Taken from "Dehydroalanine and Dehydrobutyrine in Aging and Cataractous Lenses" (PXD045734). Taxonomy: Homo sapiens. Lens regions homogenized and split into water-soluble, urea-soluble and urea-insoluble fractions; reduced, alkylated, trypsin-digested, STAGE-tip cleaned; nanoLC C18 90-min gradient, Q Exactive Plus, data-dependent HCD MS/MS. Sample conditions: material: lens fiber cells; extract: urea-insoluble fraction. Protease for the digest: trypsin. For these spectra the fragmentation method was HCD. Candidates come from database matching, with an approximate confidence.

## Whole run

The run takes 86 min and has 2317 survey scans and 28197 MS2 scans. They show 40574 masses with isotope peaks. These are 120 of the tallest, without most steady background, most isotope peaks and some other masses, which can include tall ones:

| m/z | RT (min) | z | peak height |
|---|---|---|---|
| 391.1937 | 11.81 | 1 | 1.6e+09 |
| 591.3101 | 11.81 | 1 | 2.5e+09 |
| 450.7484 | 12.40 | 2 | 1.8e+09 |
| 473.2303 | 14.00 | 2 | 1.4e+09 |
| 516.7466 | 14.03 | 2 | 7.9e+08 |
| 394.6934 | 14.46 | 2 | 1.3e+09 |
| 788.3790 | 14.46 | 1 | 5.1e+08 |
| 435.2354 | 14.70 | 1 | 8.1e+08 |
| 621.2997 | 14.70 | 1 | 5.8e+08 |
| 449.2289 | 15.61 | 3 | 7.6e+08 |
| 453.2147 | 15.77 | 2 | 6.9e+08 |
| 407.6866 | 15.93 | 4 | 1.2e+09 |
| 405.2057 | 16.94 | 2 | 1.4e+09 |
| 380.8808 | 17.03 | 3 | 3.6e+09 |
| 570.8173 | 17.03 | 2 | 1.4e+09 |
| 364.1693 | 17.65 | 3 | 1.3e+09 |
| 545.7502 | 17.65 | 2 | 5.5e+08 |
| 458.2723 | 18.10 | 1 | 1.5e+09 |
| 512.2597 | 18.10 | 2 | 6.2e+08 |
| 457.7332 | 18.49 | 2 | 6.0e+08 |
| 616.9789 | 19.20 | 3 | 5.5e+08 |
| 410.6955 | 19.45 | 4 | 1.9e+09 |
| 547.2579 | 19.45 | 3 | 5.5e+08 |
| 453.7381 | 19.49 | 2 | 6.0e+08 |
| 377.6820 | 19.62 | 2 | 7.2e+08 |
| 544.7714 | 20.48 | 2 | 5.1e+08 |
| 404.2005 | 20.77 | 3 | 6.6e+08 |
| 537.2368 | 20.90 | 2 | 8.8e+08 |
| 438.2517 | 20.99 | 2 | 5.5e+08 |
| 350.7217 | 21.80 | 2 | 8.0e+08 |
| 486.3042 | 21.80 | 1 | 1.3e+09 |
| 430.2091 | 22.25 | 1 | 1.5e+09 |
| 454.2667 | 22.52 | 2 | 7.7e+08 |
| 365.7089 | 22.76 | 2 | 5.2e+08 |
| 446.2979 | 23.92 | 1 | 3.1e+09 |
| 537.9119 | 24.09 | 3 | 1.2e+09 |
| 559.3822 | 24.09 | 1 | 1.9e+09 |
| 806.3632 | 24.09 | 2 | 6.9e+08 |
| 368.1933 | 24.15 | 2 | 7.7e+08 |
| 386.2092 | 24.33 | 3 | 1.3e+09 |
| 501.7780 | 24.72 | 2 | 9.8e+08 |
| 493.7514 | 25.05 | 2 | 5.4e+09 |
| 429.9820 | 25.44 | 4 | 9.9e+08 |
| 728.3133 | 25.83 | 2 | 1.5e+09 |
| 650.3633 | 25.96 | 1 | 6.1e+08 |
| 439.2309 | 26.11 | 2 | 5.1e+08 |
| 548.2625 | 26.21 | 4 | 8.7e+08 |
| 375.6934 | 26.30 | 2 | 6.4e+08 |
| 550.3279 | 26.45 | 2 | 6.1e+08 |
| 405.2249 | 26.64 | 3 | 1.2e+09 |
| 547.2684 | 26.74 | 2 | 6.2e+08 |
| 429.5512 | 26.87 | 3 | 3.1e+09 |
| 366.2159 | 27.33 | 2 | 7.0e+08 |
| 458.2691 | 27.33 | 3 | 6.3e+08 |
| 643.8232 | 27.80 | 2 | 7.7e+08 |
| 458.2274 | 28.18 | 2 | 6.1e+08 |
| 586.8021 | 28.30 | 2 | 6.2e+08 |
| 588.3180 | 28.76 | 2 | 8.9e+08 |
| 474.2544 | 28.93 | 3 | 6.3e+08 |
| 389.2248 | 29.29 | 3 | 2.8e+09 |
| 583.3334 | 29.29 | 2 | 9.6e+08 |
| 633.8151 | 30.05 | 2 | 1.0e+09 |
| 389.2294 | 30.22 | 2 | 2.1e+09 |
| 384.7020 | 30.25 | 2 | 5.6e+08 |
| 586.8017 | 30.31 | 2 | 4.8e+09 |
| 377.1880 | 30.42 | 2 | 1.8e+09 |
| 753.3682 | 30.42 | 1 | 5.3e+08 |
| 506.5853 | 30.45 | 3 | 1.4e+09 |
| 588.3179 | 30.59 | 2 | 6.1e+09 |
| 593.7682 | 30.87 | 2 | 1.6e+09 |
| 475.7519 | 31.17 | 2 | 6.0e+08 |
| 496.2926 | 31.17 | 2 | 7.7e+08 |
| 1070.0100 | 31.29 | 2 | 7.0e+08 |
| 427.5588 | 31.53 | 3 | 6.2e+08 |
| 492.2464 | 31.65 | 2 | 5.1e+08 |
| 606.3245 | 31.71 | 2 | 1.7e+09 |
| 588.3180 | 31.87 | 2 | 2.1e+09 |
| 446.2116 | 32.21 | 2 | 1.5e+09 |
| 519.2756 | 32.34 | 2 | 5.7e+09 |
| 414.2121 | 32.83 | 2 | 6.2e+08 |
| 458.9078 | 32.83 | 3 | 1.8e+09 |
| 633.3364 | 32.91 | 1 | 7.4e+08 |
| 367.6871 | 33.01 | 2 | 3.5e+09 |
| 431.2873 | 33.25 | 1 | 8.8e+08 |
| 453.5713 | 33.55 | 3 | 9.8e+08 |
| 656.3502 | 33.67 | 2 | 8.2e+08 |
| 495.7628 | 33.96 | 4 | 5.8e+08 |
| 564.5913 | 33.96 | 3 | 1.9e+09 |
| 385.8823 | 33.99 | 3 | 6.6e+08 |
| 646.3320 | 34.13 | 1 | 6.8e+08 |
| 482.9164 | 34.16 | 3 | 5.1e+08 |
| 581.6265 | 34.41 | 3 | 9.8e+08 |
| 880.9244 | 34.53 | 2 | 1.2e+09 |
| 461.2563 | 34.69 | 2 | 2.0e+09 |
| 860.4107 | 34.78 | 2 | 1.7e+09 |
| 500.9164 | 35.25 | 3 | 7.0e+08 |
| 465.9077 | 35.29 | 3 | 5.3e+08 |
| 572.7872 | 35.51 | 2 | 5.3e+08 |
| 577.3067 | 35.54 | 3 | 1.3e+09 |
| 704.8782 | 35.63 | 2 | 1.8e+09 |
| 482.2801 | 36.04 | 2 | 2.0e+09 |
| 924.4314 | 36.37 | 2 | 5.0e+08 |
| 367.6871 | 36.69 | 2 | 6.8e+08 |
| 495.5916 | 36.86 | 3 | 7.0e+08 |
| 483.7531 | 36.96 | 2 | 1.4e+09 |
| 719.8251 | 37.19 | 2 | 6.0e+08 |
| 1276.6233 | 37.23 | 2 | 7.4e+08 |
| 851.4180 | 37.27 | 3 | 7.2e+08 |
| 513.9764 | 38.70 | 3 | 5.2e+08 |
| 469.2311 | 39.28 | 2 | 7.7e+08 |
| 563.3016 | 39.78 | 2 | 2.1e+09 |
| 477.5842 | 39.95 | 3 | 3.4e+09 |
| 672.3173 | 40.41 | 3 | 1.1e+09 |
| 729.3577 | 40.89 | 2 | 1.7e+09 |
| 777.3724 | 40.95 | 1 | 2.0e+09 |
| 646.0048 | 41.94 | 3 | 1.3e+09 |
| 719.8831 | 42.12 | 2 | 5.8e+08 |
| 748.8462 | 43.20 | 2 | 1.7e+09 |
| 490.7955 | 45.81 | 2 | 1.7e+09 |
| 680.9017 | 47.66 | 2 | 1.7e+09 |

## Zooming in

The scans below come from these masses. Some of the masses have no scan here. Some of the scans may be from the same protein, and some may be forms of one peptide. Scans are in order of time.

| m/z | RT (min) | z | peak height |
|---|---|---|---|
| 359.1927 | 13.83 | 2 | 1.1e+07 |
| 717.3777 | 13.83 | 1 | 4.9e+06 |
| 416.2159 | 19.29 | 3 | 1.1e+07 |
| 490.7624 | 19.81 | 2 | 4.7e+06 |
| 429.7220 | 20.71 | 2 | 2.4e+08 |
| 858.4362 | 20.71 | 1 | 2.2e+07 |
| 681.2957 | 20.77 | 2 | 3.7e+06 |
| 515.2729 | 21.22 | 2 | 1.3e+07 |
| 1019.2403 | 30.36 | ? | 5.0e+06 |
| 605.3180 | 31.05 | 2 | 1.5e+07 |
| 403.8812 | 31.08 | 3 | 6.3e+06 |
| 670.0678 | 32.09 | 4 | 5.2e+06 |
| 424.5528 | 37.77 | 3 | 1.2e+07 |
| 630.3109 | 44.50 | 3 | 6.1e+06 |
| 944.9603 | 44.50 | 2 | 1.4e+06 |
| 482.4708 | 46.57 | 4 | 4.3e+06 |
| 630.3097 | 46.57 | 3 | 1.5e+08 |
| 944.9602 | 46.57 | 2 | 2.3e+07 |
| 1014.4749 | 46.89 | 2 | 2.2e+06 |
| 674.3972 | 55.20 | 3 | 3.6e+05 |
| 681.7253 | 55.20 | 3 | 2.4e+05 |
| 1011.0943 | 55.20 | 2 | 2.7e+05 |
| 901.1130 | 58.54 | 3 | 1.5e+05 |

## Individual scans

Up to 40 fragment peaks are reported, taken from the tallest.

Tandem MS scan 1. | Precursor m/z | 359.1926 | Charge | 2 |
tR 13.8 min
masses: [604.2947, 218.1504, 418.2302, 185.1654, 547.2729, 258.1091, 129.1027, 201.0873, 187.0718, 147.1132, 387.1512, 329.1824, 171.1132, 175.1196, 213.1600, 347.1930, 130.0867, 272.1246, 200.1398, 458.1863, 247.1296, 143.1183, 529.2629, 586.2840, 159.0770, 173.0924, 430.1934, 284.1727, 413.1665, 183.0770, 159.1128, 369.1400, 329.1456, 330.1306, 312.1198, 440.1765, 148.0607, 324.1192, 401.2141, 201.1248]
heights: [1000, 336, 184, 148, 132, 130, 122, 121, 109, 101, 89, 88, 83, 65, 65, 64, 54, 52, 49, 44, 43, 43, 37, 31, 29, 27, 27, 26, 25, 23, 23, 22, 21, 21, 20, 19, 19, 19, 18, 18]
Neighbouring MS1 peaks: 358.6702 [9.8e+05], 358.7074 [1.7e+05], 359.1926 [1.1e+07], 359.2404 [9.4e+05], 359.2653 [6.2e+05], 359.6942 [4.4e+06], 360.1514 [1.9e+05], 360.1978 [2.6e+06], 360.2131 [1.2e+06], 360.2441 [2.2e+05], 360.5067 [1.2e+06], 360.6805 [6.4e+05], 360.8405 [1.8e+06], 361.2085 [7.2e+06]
Best candidate: IGEAEAK
Chance of being right: 99%
From: Flotillin-1 (FLOT1, O75955)
Peak labels: y1-H2O+ 129.1027, y1-NH3+ 130.0867, a2+ 143.1183, y1+ 147.1132, internal GE-CO 159.0770, b2+ 171.1132, internal EA-CO 173.0924, internal EA-H2O 183.0770, internal GE 187.0718, y2-H2O+ 200.1398, internal EA 201.0873, y2-NH3+ 201.1248, y2+ 218.1504, internal GEA 258.1091, internal AEA 272.1246, internal EAE-H2O 312.1198, y3-H2O+ 329.1824, internal EAE 330.1306, y3+ 347.1930, internal GEAE 387.1512, y4+ 418.2302, y5-H2O+ 529.2629, y5+ 547.2729, y6-H2O+ 586.2840, y6+ 604.2947

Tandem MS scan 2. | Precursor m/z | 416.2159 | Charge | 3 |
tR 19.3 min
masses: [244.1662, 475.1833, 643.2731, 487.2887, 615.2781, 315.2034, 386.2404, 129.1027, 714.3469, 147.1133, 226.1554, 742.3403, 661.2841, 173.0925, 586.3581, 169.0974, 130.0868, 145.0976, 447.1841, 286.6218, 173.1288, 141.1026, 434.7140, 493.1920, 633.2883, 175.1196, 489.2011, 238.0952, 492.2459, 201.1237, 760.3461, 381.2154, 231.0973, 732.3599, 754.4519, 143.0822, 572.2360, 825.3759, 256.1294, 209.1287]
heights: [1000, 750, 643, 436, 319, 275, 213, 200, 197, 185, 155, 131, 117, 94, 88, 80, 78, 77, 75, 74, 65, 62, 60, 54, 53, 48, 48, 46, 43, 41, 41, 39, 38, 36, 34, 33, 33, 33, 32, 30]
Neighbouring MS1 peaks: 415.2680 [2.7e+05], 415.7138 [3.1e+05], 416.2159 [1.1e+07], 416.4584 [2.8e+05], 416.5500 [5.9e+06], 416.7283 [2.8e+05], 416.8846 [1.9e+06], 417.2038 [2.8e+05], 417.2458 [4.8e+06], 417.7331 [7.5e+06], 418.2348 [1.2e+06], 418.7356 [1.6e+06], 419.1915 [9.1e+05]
Best candidate: no reliable match

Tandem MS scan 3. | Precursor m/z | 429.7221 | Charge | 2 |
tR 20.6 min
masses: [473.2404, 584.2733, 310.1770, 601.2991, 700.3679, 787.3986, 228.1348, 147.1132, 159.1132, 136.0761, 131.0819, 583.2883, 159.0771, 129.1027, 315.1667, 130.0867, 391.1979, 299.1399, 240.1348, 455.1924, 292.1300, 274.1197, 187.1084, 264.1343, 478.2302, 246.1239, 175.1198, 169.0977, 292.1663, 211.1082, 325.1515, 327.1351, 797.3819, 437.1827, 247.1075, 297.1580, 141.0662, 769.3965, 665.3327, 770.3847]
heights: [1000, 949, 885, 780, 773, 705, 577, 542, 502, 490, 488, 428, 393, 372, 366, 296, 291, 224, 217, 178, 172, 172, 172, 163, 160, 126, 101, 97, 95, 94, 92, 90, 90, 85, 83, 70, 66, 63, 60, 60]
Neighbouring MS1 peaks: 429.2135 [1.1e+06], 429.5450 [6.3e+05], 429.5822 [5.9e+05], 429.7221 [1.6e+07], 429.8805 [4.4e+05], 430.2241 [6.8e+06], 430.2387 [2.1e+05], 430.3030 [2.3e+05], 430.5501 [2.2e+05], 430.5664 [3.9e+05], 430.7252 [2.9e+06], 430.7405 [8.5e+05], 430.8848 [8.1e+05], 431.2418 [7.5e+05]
Best candidate: ASVQYYK
Chance of being right: 99%
From: Lactase-like protein (LCTL, Q6UWM7)
Peak labels: y1-H2O+ 129.1027, y1-NH3+ 130.0867, a2+ 131.0819, Imm-Y 136.0761, b2-H2O+ 141.0662, y1+ 147.1132, b2+ 159.0771, internal SV-CO 159.1132, internal SV-H2O 169.0977, internal SV 187.1084, internal VQ 228.1348, b3-H2O+ 240.1348, internal QY-CO 264.1343, internal QY 292.1300, y2-H2O+ 292.1663, internal SVQ-H2O 297.1580, internal YY-CO 299.1399, y2+ 310.1770, internal SVQ 315.1667, internal YY 327.1351, internal VQY 391.1979, internal QYY 455.1924, y3+ 473.2404, internal SVQY 478.2302, y4-H2O+ 583.2883, y4-NH3+ 584.2733, y4+ 601.2991, y5+ 700.3679, y6-H2O+ 769.3965, y6+ 787.3986

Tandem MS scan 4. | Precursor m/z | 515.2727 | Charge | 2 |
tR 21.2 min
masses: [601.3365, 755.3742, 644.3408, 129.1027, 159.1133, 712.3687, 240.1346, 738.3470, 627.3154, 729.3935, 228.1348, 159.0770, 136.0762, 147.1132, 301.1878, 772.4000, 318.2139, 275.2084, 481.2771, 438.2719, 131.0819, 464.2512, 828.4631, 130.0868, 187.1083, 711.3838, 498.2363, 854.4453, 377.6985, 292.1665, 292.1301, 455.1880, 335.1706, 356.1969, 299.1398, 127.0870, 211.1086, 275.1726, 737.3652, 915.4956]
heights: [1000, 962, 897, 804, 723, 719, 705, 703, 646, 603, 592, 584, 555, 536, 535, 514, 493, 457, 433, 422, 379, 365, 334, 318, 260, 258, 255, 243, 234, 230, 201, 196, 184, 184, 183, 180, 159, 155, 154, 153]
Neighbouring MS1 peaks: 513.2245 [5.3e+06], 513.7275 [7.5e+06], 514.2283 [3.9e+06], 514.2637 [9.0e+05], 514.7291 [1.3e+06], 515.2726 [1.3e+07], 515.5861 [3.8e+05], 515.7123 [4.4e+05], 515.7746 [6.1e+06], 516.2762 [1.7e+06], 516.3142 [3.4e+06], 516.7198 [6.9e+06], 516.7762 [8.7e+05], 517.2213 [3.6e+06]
Best candidate: [Carbamyl]-ASVQYYKK
Chance of being right: 55%
Other candidates: ASVQYYK[Carbamyl]K (prob. 35%)
From: Lactase-like protein (LCTL, Q6UWM7)
Peak labels (first sequence): y1-H2O+ 129.1027, y1-NH3+ 130.0868, Imm-Y 136.0762, y1+ 147.1132, y2+ 275.2084, y3+ 438.2719, y4+ 601.3365, y5-NH3+ 712.3687, y5+ 729.3935, y6+ 828.4631, y7+ 915.4956

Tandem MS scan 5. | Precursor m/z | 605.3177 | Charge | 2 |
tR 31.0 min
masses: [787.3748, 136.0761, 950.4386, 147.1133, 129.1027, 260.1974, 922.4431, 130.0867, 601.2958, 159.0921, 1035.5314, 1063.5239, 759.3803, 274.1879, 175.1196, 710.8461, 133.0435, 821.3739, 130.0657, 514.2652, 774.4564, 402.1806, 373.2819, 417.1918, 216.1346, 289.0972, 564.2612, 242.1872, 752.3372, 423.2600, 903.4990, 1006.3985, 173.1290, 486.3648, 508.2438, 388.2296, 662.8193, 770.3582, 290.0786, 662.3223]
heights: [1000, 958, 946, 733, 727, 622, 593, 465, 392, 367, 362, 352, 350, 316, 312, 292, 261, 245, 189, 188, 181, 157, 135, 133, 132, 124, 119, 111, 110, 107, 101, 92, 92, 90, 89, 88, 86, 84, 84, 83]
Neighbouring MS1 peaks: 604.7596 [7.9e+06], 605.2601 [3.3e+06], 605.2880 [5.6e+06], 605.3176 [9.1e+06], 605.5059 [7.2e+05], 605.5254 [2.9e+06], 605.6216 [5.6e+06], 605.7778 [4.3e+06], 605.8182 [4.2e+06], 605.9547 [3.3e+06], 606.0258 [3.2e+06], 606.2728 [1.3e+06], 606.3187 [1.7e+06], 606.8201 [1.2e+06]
Best candidate: REVESWYLK
Chance of being right: 99%
From: Lactase-like protein (LCTL, Q6UWM7)
Peak labels: y1-H2O+ 129.1027, y1-NH3+ 130.0867, Imm-Y 136.0761, y1+ 147.1133, Imm-W 159.0921, y2-H2O+ 242.1872, y2+ 260.1974, y3+ 423.2600, b4+ 514.2652, b5+ 601.2958, a6+ 759.3803, b6+ 787.3748, a7+ 922.4431, b7+ 950.4386, a8+ 1035.5314, b8+ 1063.5239

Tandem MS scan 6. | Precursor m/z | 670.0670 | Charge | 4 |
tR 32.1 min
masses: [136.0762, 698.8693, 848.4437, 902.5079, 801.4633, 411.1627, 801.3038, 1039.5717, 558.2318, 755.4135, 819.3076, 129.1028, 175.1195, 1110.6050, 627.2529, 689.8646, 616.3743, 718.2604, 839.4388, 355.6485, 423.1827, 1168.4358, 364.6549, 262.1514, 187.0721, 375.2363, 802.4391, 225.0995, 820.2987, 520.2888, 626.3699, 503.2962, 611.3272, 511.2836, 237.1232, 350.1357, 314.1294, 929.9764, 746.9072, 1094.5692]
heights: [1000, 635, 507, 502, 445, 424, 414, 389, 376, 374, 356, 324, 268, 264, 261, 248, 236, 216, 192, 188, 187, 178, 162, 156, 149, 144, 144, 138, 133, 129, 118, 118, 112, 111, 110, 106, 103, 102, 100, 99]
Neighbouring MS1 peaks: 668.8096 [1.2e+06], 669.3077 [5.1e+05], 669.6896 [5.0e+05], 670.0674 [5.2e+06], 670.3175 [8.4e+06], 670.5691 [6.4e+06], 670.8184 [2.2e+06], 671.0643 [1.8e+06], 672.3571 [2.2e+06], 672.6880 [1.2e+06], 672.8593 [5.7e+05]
Best candidate: HSGEFC[Carbamidomethyl]TYGELGTQAHTGQLQSIR
Chance of being right: 99%
From: Beta-crystallin A2 (CRYBA2, P53672)
Peak labels: Imm-Y 136.0762, y1+ 175.1195, internal GE 187.0721, b2+ 225.0995, internal YGE 350.1357, y3+ 375.2363, b4+ 411.1627, y4+ 503.2962, y9-H2O++ 511.2836, y9++ 520.2888, b5+ 558.2318, y11-NH3++ 611.3272, y5+ 616.3743, y13-H2O++ 689.8646, y13++ 698.8693, b6+ 718.2604, y14-NH3++ 746.9072, y14++ 755.4135, b7-H2O+ 801.3038, y7+ 801.4633, b7+ 819.3076, y16-H2O++ 839.4388, y16++ 848.4437, y8+ 902.5079, y17++ 929.9764, y9+ 1039.5717, y10+ 1110.6050, b10+ 1168.4358

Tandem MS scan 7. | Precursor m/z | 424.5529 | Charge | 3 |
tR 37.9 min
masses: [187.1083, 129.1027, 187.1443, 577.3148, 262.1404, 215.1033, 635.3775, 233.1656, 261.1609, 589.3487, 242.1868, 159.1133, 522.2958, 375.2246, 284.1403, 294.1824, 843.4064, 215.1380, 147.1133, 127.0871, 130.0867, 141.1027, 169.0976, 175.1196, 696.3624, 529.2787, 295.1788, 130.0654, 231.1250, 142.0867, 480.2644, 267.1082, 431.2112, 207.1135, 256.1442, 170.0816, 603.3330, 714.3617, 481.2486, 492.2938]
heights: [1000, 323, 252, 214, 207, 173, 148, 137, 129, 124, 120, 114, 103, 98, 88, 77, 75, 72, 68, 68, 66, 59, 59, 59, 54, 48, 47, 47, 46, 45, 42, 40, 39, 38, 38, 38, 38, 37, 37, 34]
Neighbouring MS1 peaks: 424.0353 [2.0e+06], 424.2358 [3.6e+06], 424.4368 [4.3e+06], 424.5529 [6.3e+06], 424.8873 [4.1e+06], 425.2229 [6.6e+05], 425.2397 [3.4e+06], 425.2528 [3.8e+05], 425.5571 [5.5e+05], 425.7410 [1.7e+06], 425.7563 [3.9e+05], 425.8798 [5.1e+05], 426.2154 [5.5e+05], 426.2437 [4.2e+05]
Best candidate: not identified

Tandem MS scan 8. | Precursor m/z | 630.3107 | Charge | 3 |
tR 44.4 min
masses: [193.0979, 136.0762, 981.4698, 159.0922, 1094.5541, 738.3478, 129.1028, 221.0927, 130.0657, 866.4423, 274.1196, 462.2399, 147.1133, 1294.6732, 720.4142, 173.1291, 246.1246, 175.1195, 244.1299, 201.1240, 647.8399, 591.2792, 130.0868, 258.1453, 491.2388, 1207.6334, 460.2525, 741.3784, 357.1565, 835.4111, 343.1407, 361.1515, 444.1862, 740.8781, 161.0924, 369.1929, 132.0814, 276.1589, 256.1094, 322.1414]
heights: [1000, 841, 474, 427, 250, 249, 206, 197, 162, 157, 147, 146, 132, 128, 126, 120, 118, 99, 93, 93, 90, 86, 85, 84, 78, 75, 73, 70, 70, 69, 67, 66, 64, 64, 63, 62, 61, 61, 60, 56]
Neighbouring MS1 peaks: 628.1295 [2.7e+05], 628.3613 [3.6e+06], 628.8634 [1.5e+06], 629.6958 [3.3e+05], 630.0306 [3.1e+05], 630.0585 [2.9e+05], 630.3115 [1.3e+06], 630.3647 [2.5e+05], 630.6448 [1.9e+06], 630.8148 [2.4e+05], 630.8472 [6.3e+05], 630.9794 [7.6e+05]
Best candidate: GYTSWSLLDKFEWEK
Chance of being right: 99%
From: Lactase-like protein (LCTL, Q6UWM7)
Peak labels: y1-H2O+ 129.1028, y1-NH3+ 130.0868, Imm-Y 136.0762, y1+ 147.1133, Imm-W 159.0922, internal SL-CO 173.1291, a2+ 193.0979, internal SL 201.1240, b2+ 221.0927, internal DK 244.1299, internal SW-CO 246.1246, internal SW-H2O 256.1094, y2-H2O+ 258.1453, internal SW 274.1196, y2+ 276.1589, b3+ 322.1414, internal SWS-H2O 343.1407, internal SWS 361.1515, y3+ 462.2399, y7++ 491.2388, y4+ 591.2792, y10++ 647.8399, y5+ 738.3478, y11++ 740.8781, y11++ 13C 741.3784, y6+ 866.4423, y7+ 981.4698, y8+ 1094.5541, y9+ 1207.6334, y10+ 1294.6732

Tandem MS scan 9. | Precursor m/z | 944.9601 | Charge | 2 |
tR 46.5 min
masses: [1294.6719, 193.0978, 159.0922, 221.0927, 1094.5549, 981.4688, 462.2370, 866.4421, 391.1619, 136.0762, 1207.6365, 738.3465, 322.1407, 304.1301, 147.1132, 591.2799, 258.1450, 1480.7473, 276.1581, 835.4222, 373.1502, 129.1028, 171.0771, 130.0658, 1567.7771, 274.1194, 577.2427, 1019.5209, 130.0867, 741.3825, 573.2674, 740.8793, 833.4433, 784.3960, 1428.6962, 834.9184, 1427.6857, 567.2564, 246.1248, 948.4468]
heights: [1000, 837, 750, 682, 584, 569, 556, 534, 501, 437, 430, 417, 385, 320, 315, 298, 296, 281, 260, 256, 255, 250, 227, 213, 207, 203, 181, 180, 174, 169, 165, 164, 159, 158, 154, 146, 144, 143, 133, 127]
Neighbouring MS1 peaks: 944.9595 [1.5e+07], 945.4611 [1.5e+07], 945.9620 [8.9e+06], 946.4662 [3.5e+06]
Same neutral mass as scan 8, in a different charge state, but 2 min later. Shared peaks include scan 8's y4+, y5+, y6+, y7+, y8+, y9+, y10+ and y11++.
Best candidate: GYTSWSLLDKFEWEK
Chance of being right: 99%
From: Lactase-like protein (LCTL, Q6UWM7)
Peak labels: y1-H2O+ 129.1028, y1-NH3+ 130.0867, Imm-Y 136.0762, y1+ 147.1132, Imm-W 159.0922, a2+ 193.0978, b2+ 221.0927, internal SW-CO 246.1248, y2-H2O+ 258.1450, internal SW 274.1194, y2+ 276.1581, b3-H2O+ 304.1301, b3+ 322.1407, b4-H2O+ 391.1619, y3+ 462.2370, y4-H2O+ 573.2674, b5-H2O+ 577.2427, y4+ 591.2799, y5+ 738.3465, y11++ 740.8793, y11++ 13C 741.3825, y12++ 784.3960, y13++ 834.9184, y13++ 13C 835.4222, y6+ 866.4421, y7+ 981.4688, y8+ 1094.5549, y9+ 1207.6365, y10+ 1294.6719, b12+ 1427.6857, b12+ 13C 1428.6962, y11+ 1480.7473, y12+ 1567.7771

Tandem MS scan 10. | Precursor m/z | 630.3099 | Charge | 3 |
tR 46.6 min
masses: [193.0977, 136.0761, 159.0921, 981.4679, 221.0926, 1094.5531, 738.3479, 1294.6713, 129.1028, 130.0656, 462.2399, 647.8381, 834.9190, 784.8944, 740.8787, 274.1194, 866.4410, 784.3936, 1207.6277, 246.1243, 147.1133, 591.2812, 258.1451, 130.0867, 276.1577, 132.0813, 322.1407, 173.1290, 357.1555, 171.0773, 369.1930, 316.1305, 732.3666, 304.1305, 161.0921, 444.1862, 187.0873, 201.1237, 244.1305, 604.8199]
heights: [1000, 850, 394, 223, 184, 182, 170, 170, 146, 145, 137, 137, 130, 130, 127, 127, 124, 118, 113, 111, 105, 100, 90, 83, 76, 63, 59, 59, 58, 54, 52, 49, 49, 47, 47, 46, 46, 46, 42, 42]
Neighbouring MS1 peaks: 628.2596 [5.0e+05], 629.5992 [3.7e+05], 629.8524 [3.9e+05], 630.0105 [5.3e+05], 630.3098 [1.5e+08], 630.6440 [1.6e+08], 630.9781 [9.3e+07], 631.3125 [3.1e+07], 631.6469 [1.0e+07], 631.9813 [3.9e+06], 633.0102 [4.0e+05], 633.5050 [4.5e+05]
The same neutral mass as scan 9, at another charge and at about the same time. The peaks in common include scan 9's y6+, y7+, y8+, y9+, y10+, y11++, y12++ and y13++.
Best candidate: GYTSWSLLDKFEWEK
Chance of being right: 99%
From: Lactase-like protein (LCTL, Q6UWM7)
Peak labels: y1-H2O+ 129.1028, y1-NH3+ 130.0867, Imm-Y 136.0761, y1+ 147.1133, Imm-W 159.0921, internal SL-CO 173.1290, a2+ 193.0977, internal SL 201.1237, b2+ 221.0926, internal DK 244.1305, internal SW-CO 246.1243, y2-H2O+ 258.1451, internal SW 274.1194, y2+ 276.1577, b3-H2O+ 304.1305, internal EW 316.1305, b3+ 322.1407, y3+ 462.2399, y4+ 591.2812, y10++ 647.8381, y11-NH3++ 732.3666, y5+ 738.3479, y11++ 740.8787, y12++ 784.3936, y12++ 13C 784.8944, y13++ 834.9190, y6+ 866.4410, y7+ 981.4679, y8+ 1094.5531, y9+ 1207.6277, y10+ 1294.6713

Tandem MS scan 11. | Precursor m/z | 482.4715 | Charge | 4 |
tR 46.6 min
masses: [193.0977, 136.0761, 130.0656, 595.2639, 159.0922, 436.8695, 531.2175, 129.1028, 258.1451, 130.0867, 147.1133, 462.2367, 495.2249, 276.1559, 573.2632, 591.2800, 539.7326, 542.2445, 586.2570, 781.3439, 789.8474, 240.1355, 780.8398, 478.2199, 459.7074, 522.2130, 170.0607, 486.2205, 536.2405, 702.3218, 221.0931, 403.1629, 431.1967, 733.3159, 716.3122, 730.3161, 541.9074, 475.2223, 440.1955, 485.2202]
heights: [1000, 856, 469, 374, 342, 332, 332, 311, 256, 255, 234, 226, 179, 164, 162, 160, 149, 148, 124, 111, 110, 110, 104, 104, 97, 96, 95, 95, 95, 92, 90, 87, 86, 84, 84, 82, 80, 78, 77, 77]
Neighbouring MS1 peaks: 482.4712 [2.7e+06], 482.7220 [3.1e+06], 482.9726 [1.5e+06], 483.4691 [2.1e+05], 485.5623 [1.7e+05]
Best candidate: GYTSWSLLDKFEWEK + a calcium ion in place of two protons (+37.947 Da) (site open)
Chance of being right: 40%
Other candidates: something unlisted (prob. 60%)
From: Lactase-like protein (LCTL, Q6UWM7), if the peptide is right
Peak labels: y1-H2O+ 129.1028, y1-NH3+ 130.0867, Imm-Y 136.0761, y1+ 147.1133, Imm-W 159.0922, a2+ 193.0977, b2+ 221.0931, y2-H2O+ 258.1451, y2+ 276.1559, y3+ 462.2367, parent-NH3++++ 478.2199, y4-H2O+ 573.2632, b10-H2O++ 586.2570, y4+ 591.2800, b10++ 595.2639, b12++ 733.3159

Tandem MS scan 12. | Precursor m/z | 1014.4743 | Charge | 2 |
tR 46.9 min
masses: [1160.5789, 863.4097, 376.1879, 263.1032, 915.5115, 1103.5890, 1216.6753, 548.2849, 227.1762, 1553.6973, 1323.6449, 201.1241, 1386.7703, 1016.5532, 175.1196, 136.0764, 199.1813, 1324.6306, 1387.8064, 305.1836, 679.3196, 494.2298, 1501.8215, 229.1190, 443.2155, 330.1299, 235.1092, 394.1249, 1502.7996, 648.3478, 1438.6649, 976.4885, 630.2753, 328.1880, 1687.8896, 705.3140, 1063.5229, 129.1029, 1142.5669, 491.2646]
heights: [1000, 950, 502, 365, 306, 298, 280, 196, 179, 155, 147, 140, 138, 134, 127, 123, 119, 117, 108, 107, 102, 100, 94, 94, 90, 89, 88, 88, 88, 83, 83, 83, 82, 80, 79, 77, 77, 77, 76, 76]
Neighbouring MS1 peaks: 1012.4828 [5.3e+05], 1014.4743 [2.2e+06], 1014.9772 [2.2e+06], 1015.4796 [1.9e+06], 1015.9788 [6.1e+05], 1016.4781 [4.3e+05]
Best candidate: FDLVDDYPSLPSMGWASK
Chance of being right: 99%
From: Beta-crystallin A2 (CRYBA2, P53672)
Peak labels: y1-H2O+ 129.1029, Imm-Y 136.0764, internal SL 201.1241, internal DL 229.1190, a2+ 235.1092, b2+ 263.1032, y3+ 305.1836, internal DLV 328.1880, internal VDD 330.1299, b3+ 376.1879, internal DDY 394.1249, internal DLVD 443.2155, y4+ 491.2646, y5+ 548.2849, internal PSMGWA 630.2753, y6+ 679.3196, b6+ 705.3140, y8+ 863.4097, y9+ 976.4885, y10+ 1063.5229, y11-H2O+ 1142.5669, y11+ 1160.5789, y12+ 1323.6449, y13+ 1438.6649, y14+ 1553.6973

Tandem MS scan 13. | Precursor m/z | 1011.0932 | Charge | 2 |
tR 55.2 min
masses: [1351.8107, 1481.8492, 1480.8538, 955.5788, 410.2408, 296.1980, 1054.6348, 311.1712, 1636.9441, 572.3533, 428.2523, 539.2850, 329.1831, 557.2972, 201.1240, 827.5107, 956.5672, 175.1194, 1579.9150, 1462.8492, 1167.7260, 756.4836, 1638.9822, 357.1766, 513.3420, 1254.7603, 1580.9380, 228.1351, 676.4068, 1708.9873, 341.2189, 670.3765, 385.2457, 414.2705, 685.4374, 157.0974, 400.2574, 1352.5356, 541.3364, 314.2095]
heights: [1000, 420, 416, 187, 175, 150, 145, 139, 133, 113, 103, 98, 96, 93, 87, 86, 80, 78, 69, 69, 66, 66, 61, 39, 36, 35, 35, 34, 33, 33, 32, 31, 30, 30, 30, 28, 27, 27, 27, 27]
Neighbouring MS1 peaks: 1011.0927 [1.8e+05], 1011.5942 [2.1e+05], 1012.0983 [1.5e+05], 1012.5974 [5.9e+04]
Best candidate: ISLAGVEPSLVQAALGQLVR
Chance of being right: 99%
From: Papilin (PAPLN, O95428)
Peak labels: internal GV 157.0974, y1+ 175.1194, b2+ 201.1240, internal VQ 228.1351, b3-H2O+ 296.1980, b3+ 314.2095, internal SLAG 329.1831, internal LVQ 341.2189, internal AGVE 357.1766, b4+ 385.2457, internal SLVQ 428.2523, a6+ 513.3420, b6+ 541.3364, y5+ 572.3533, b7+ 670.3765, y13++ 676.4068, y6+ 685.4374, y8+ 827.5107, y9+ 955.5788, y10+ 1054.6348, y11+ 1167.7260, y12+ 1254.7603, y13+ 1351.8107, y14-H2O+ 1462.8492, y14+ 1480.8538, y14+ 13C 1481.8492, y15+ 1579.9150, y16+ 1636.9441

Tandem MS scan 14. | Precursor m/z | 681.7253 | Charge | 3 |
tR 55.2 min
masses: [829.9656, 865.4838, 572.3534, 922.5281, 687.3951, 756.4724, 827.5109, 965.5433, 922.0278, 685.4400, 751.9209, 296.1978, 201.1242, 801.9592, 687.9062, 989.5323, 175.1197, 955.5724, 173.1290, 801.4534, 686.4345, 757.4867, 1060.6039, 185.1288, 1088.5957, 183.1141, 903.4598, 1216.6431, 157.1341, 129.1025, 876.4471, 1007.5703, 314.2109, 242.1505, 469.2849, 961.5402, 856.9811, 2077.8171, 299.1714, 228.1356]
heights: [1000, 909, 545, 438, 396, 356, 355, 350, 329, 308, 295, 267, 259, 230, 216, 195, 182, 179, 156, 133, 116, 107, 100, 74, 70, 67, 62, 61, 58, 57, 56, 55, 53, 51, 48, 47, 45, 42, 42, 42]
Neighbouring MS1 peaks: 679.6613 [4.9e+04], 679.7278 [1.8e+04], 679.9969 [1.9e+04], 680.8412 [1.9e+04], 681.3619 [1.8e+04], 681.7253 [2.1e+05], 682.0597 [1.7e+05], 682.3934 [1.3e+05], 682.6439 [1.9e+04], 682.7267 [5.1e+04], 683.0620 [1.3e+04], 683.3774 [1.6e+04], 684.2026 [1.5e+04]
Against scan 13, this peptide measures about 21.98 Da heavier. Recurring here: that scan's b2+, b3+, y1+, y5+, y6+, y8+ and y9+.
Best candidate: ISLAGVEPSLVQAALGQLVR plus a sodium ion in place of a proton (+21.982 Da), site not determined
Chance of being right: 90%
From: Papilin (PAPLN, O95428)
Peak labels: internal LA-CO 157.1341, a2+ 173.1290, y1+ 175.1197, b2-H2O+ 183.1141, internal LA 185.1288, b2+ 201.1242, internal VQ 228.1356, internal QL 242.1505, b3-H2O+ 296.1978, internal VQA 299.1714, b3+ 314.2109, y5+ 572.3534, y6+ 685.4400, y14++ 751.9209, y7+ 756.4724, y15++ 801.4534, y15++ 13C 801.9592, y8+ 827.5109, y16++ 829.9656, y17++ 865.4838, b9+ 876.4471, y18++ 922.0278, y18++ 13C 922.5281, y9+ 955.5724, a10+ 961.5402, y19++ 965.5433, b10+ 989.5323, a11+ 1060.6039, b11+ 1088.5957

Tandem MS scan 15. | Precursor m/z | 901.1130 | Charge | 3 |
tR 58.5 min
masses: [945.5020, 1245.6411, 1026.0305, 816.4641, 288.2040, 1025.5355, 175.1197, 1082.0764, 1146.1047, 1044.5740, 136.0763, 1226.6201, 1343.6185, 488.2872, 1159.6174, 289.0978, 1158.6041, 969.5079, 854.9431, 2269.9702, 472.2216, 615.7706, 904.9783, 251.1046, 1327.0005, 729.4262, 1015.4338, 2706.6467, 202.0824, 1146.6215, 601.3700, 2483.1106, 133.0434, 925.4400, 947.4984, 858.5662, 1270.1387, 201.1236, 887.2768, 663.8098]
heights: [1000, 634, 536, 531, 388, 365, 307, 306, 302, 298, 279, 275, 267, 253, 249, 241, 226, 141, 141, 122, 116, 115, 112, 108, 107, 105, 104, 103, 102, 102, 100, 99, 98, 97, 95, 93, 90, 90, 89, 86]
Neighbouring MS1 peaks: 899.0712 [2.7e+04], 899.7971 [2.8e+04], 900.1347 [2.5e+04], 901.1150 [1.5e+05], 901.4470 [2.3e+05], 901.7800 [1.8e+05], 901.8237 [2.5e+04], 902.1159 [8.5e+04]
Best candidate: unknown

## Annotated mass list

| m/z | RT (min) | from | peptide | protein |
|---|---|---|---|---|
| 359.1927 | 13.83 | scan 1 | IGEAEAK | FLOT1 |
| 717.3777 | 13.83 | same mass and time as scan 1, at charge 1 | IGEAEAK | FLOT1 |
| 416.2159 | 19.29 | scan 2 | unlabelled | - |
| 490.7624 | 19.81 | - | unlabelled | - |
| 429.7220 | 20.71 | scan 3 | ASVQYYK | LCTL |
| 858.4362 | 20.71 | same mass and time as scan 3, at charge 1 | ASVQYYK | LCTL |
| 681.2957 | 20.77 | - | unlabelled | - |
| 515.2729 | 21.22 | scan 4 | [Carbamyl]-ASVQYYKK (site uncertain) | LCTL |
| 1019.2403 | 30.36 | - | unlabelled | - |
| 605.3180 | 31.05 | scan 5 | REVESWYLK | LCTL |
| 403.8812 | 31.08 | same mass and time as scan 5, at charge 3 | REVESWYLK | LCTL |
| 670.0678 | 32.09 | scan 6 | HSGEFC[Carbamidomethyl]TYGELGTQAHTGQLQSIR | CRYBA2 |
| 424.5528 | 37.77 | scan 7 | unlabelled | - |
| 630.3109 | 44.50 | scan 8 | GYTSWSLLDKFEWEK | LCTL |
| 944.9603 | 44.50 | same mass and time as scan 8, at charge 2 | GYTSWSLLDKFEWEK | LCTL |
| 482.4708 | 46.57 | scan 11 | GYTSWSLLDKFEWEK with a calcium ion in place of two protons (+37.947 Da) (unlocalised) (only a guess) | LCTL, if the peptide is right |
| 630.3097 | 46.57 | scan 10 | GYTSWSLLDKFEWEK | LCTL |
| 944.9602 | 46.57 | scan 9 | GYTSWSLLDKFEWEK | LCTL |
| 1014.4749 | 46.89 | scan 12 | FDLVDDYPSLPSMGWASK | CRYBA2 |
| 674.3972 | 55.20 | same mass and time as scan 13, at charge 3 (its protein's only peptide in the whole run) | ISLAGVEPSLVQAALGQLVR | PAPLN (rests on one peptide) |
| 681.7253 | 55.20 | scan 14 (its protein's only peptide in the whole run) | ISLAGVEPSLVQAALGQLVR with a sodium ion in place of a proton (+21.982 Da); the site is not settled | PAPLN (rests on one peptide) |
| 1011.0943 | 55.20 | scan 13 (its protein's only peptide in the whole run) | ISLAGVEPSLVQAALGQLVR | PAPLN (rests on one peptide) |
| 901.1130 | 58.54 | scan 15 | unlabelled | - |

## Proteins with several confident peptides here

- Scans 3, 4, 5, 8, 9 and 10: 4 peptides of Lactase-like protein (LCTL, Q6UWM7). These scans cover residues 451-465, 489-496 and 507-515 of its 567 residues. Scan 11 may belong here too.
- Scans 6 and 12: 2 peptides of Beta-crystallin A2 (CRYBA2, P53672). These scans cover residues 121-138 and 170-193 of its 197 residues.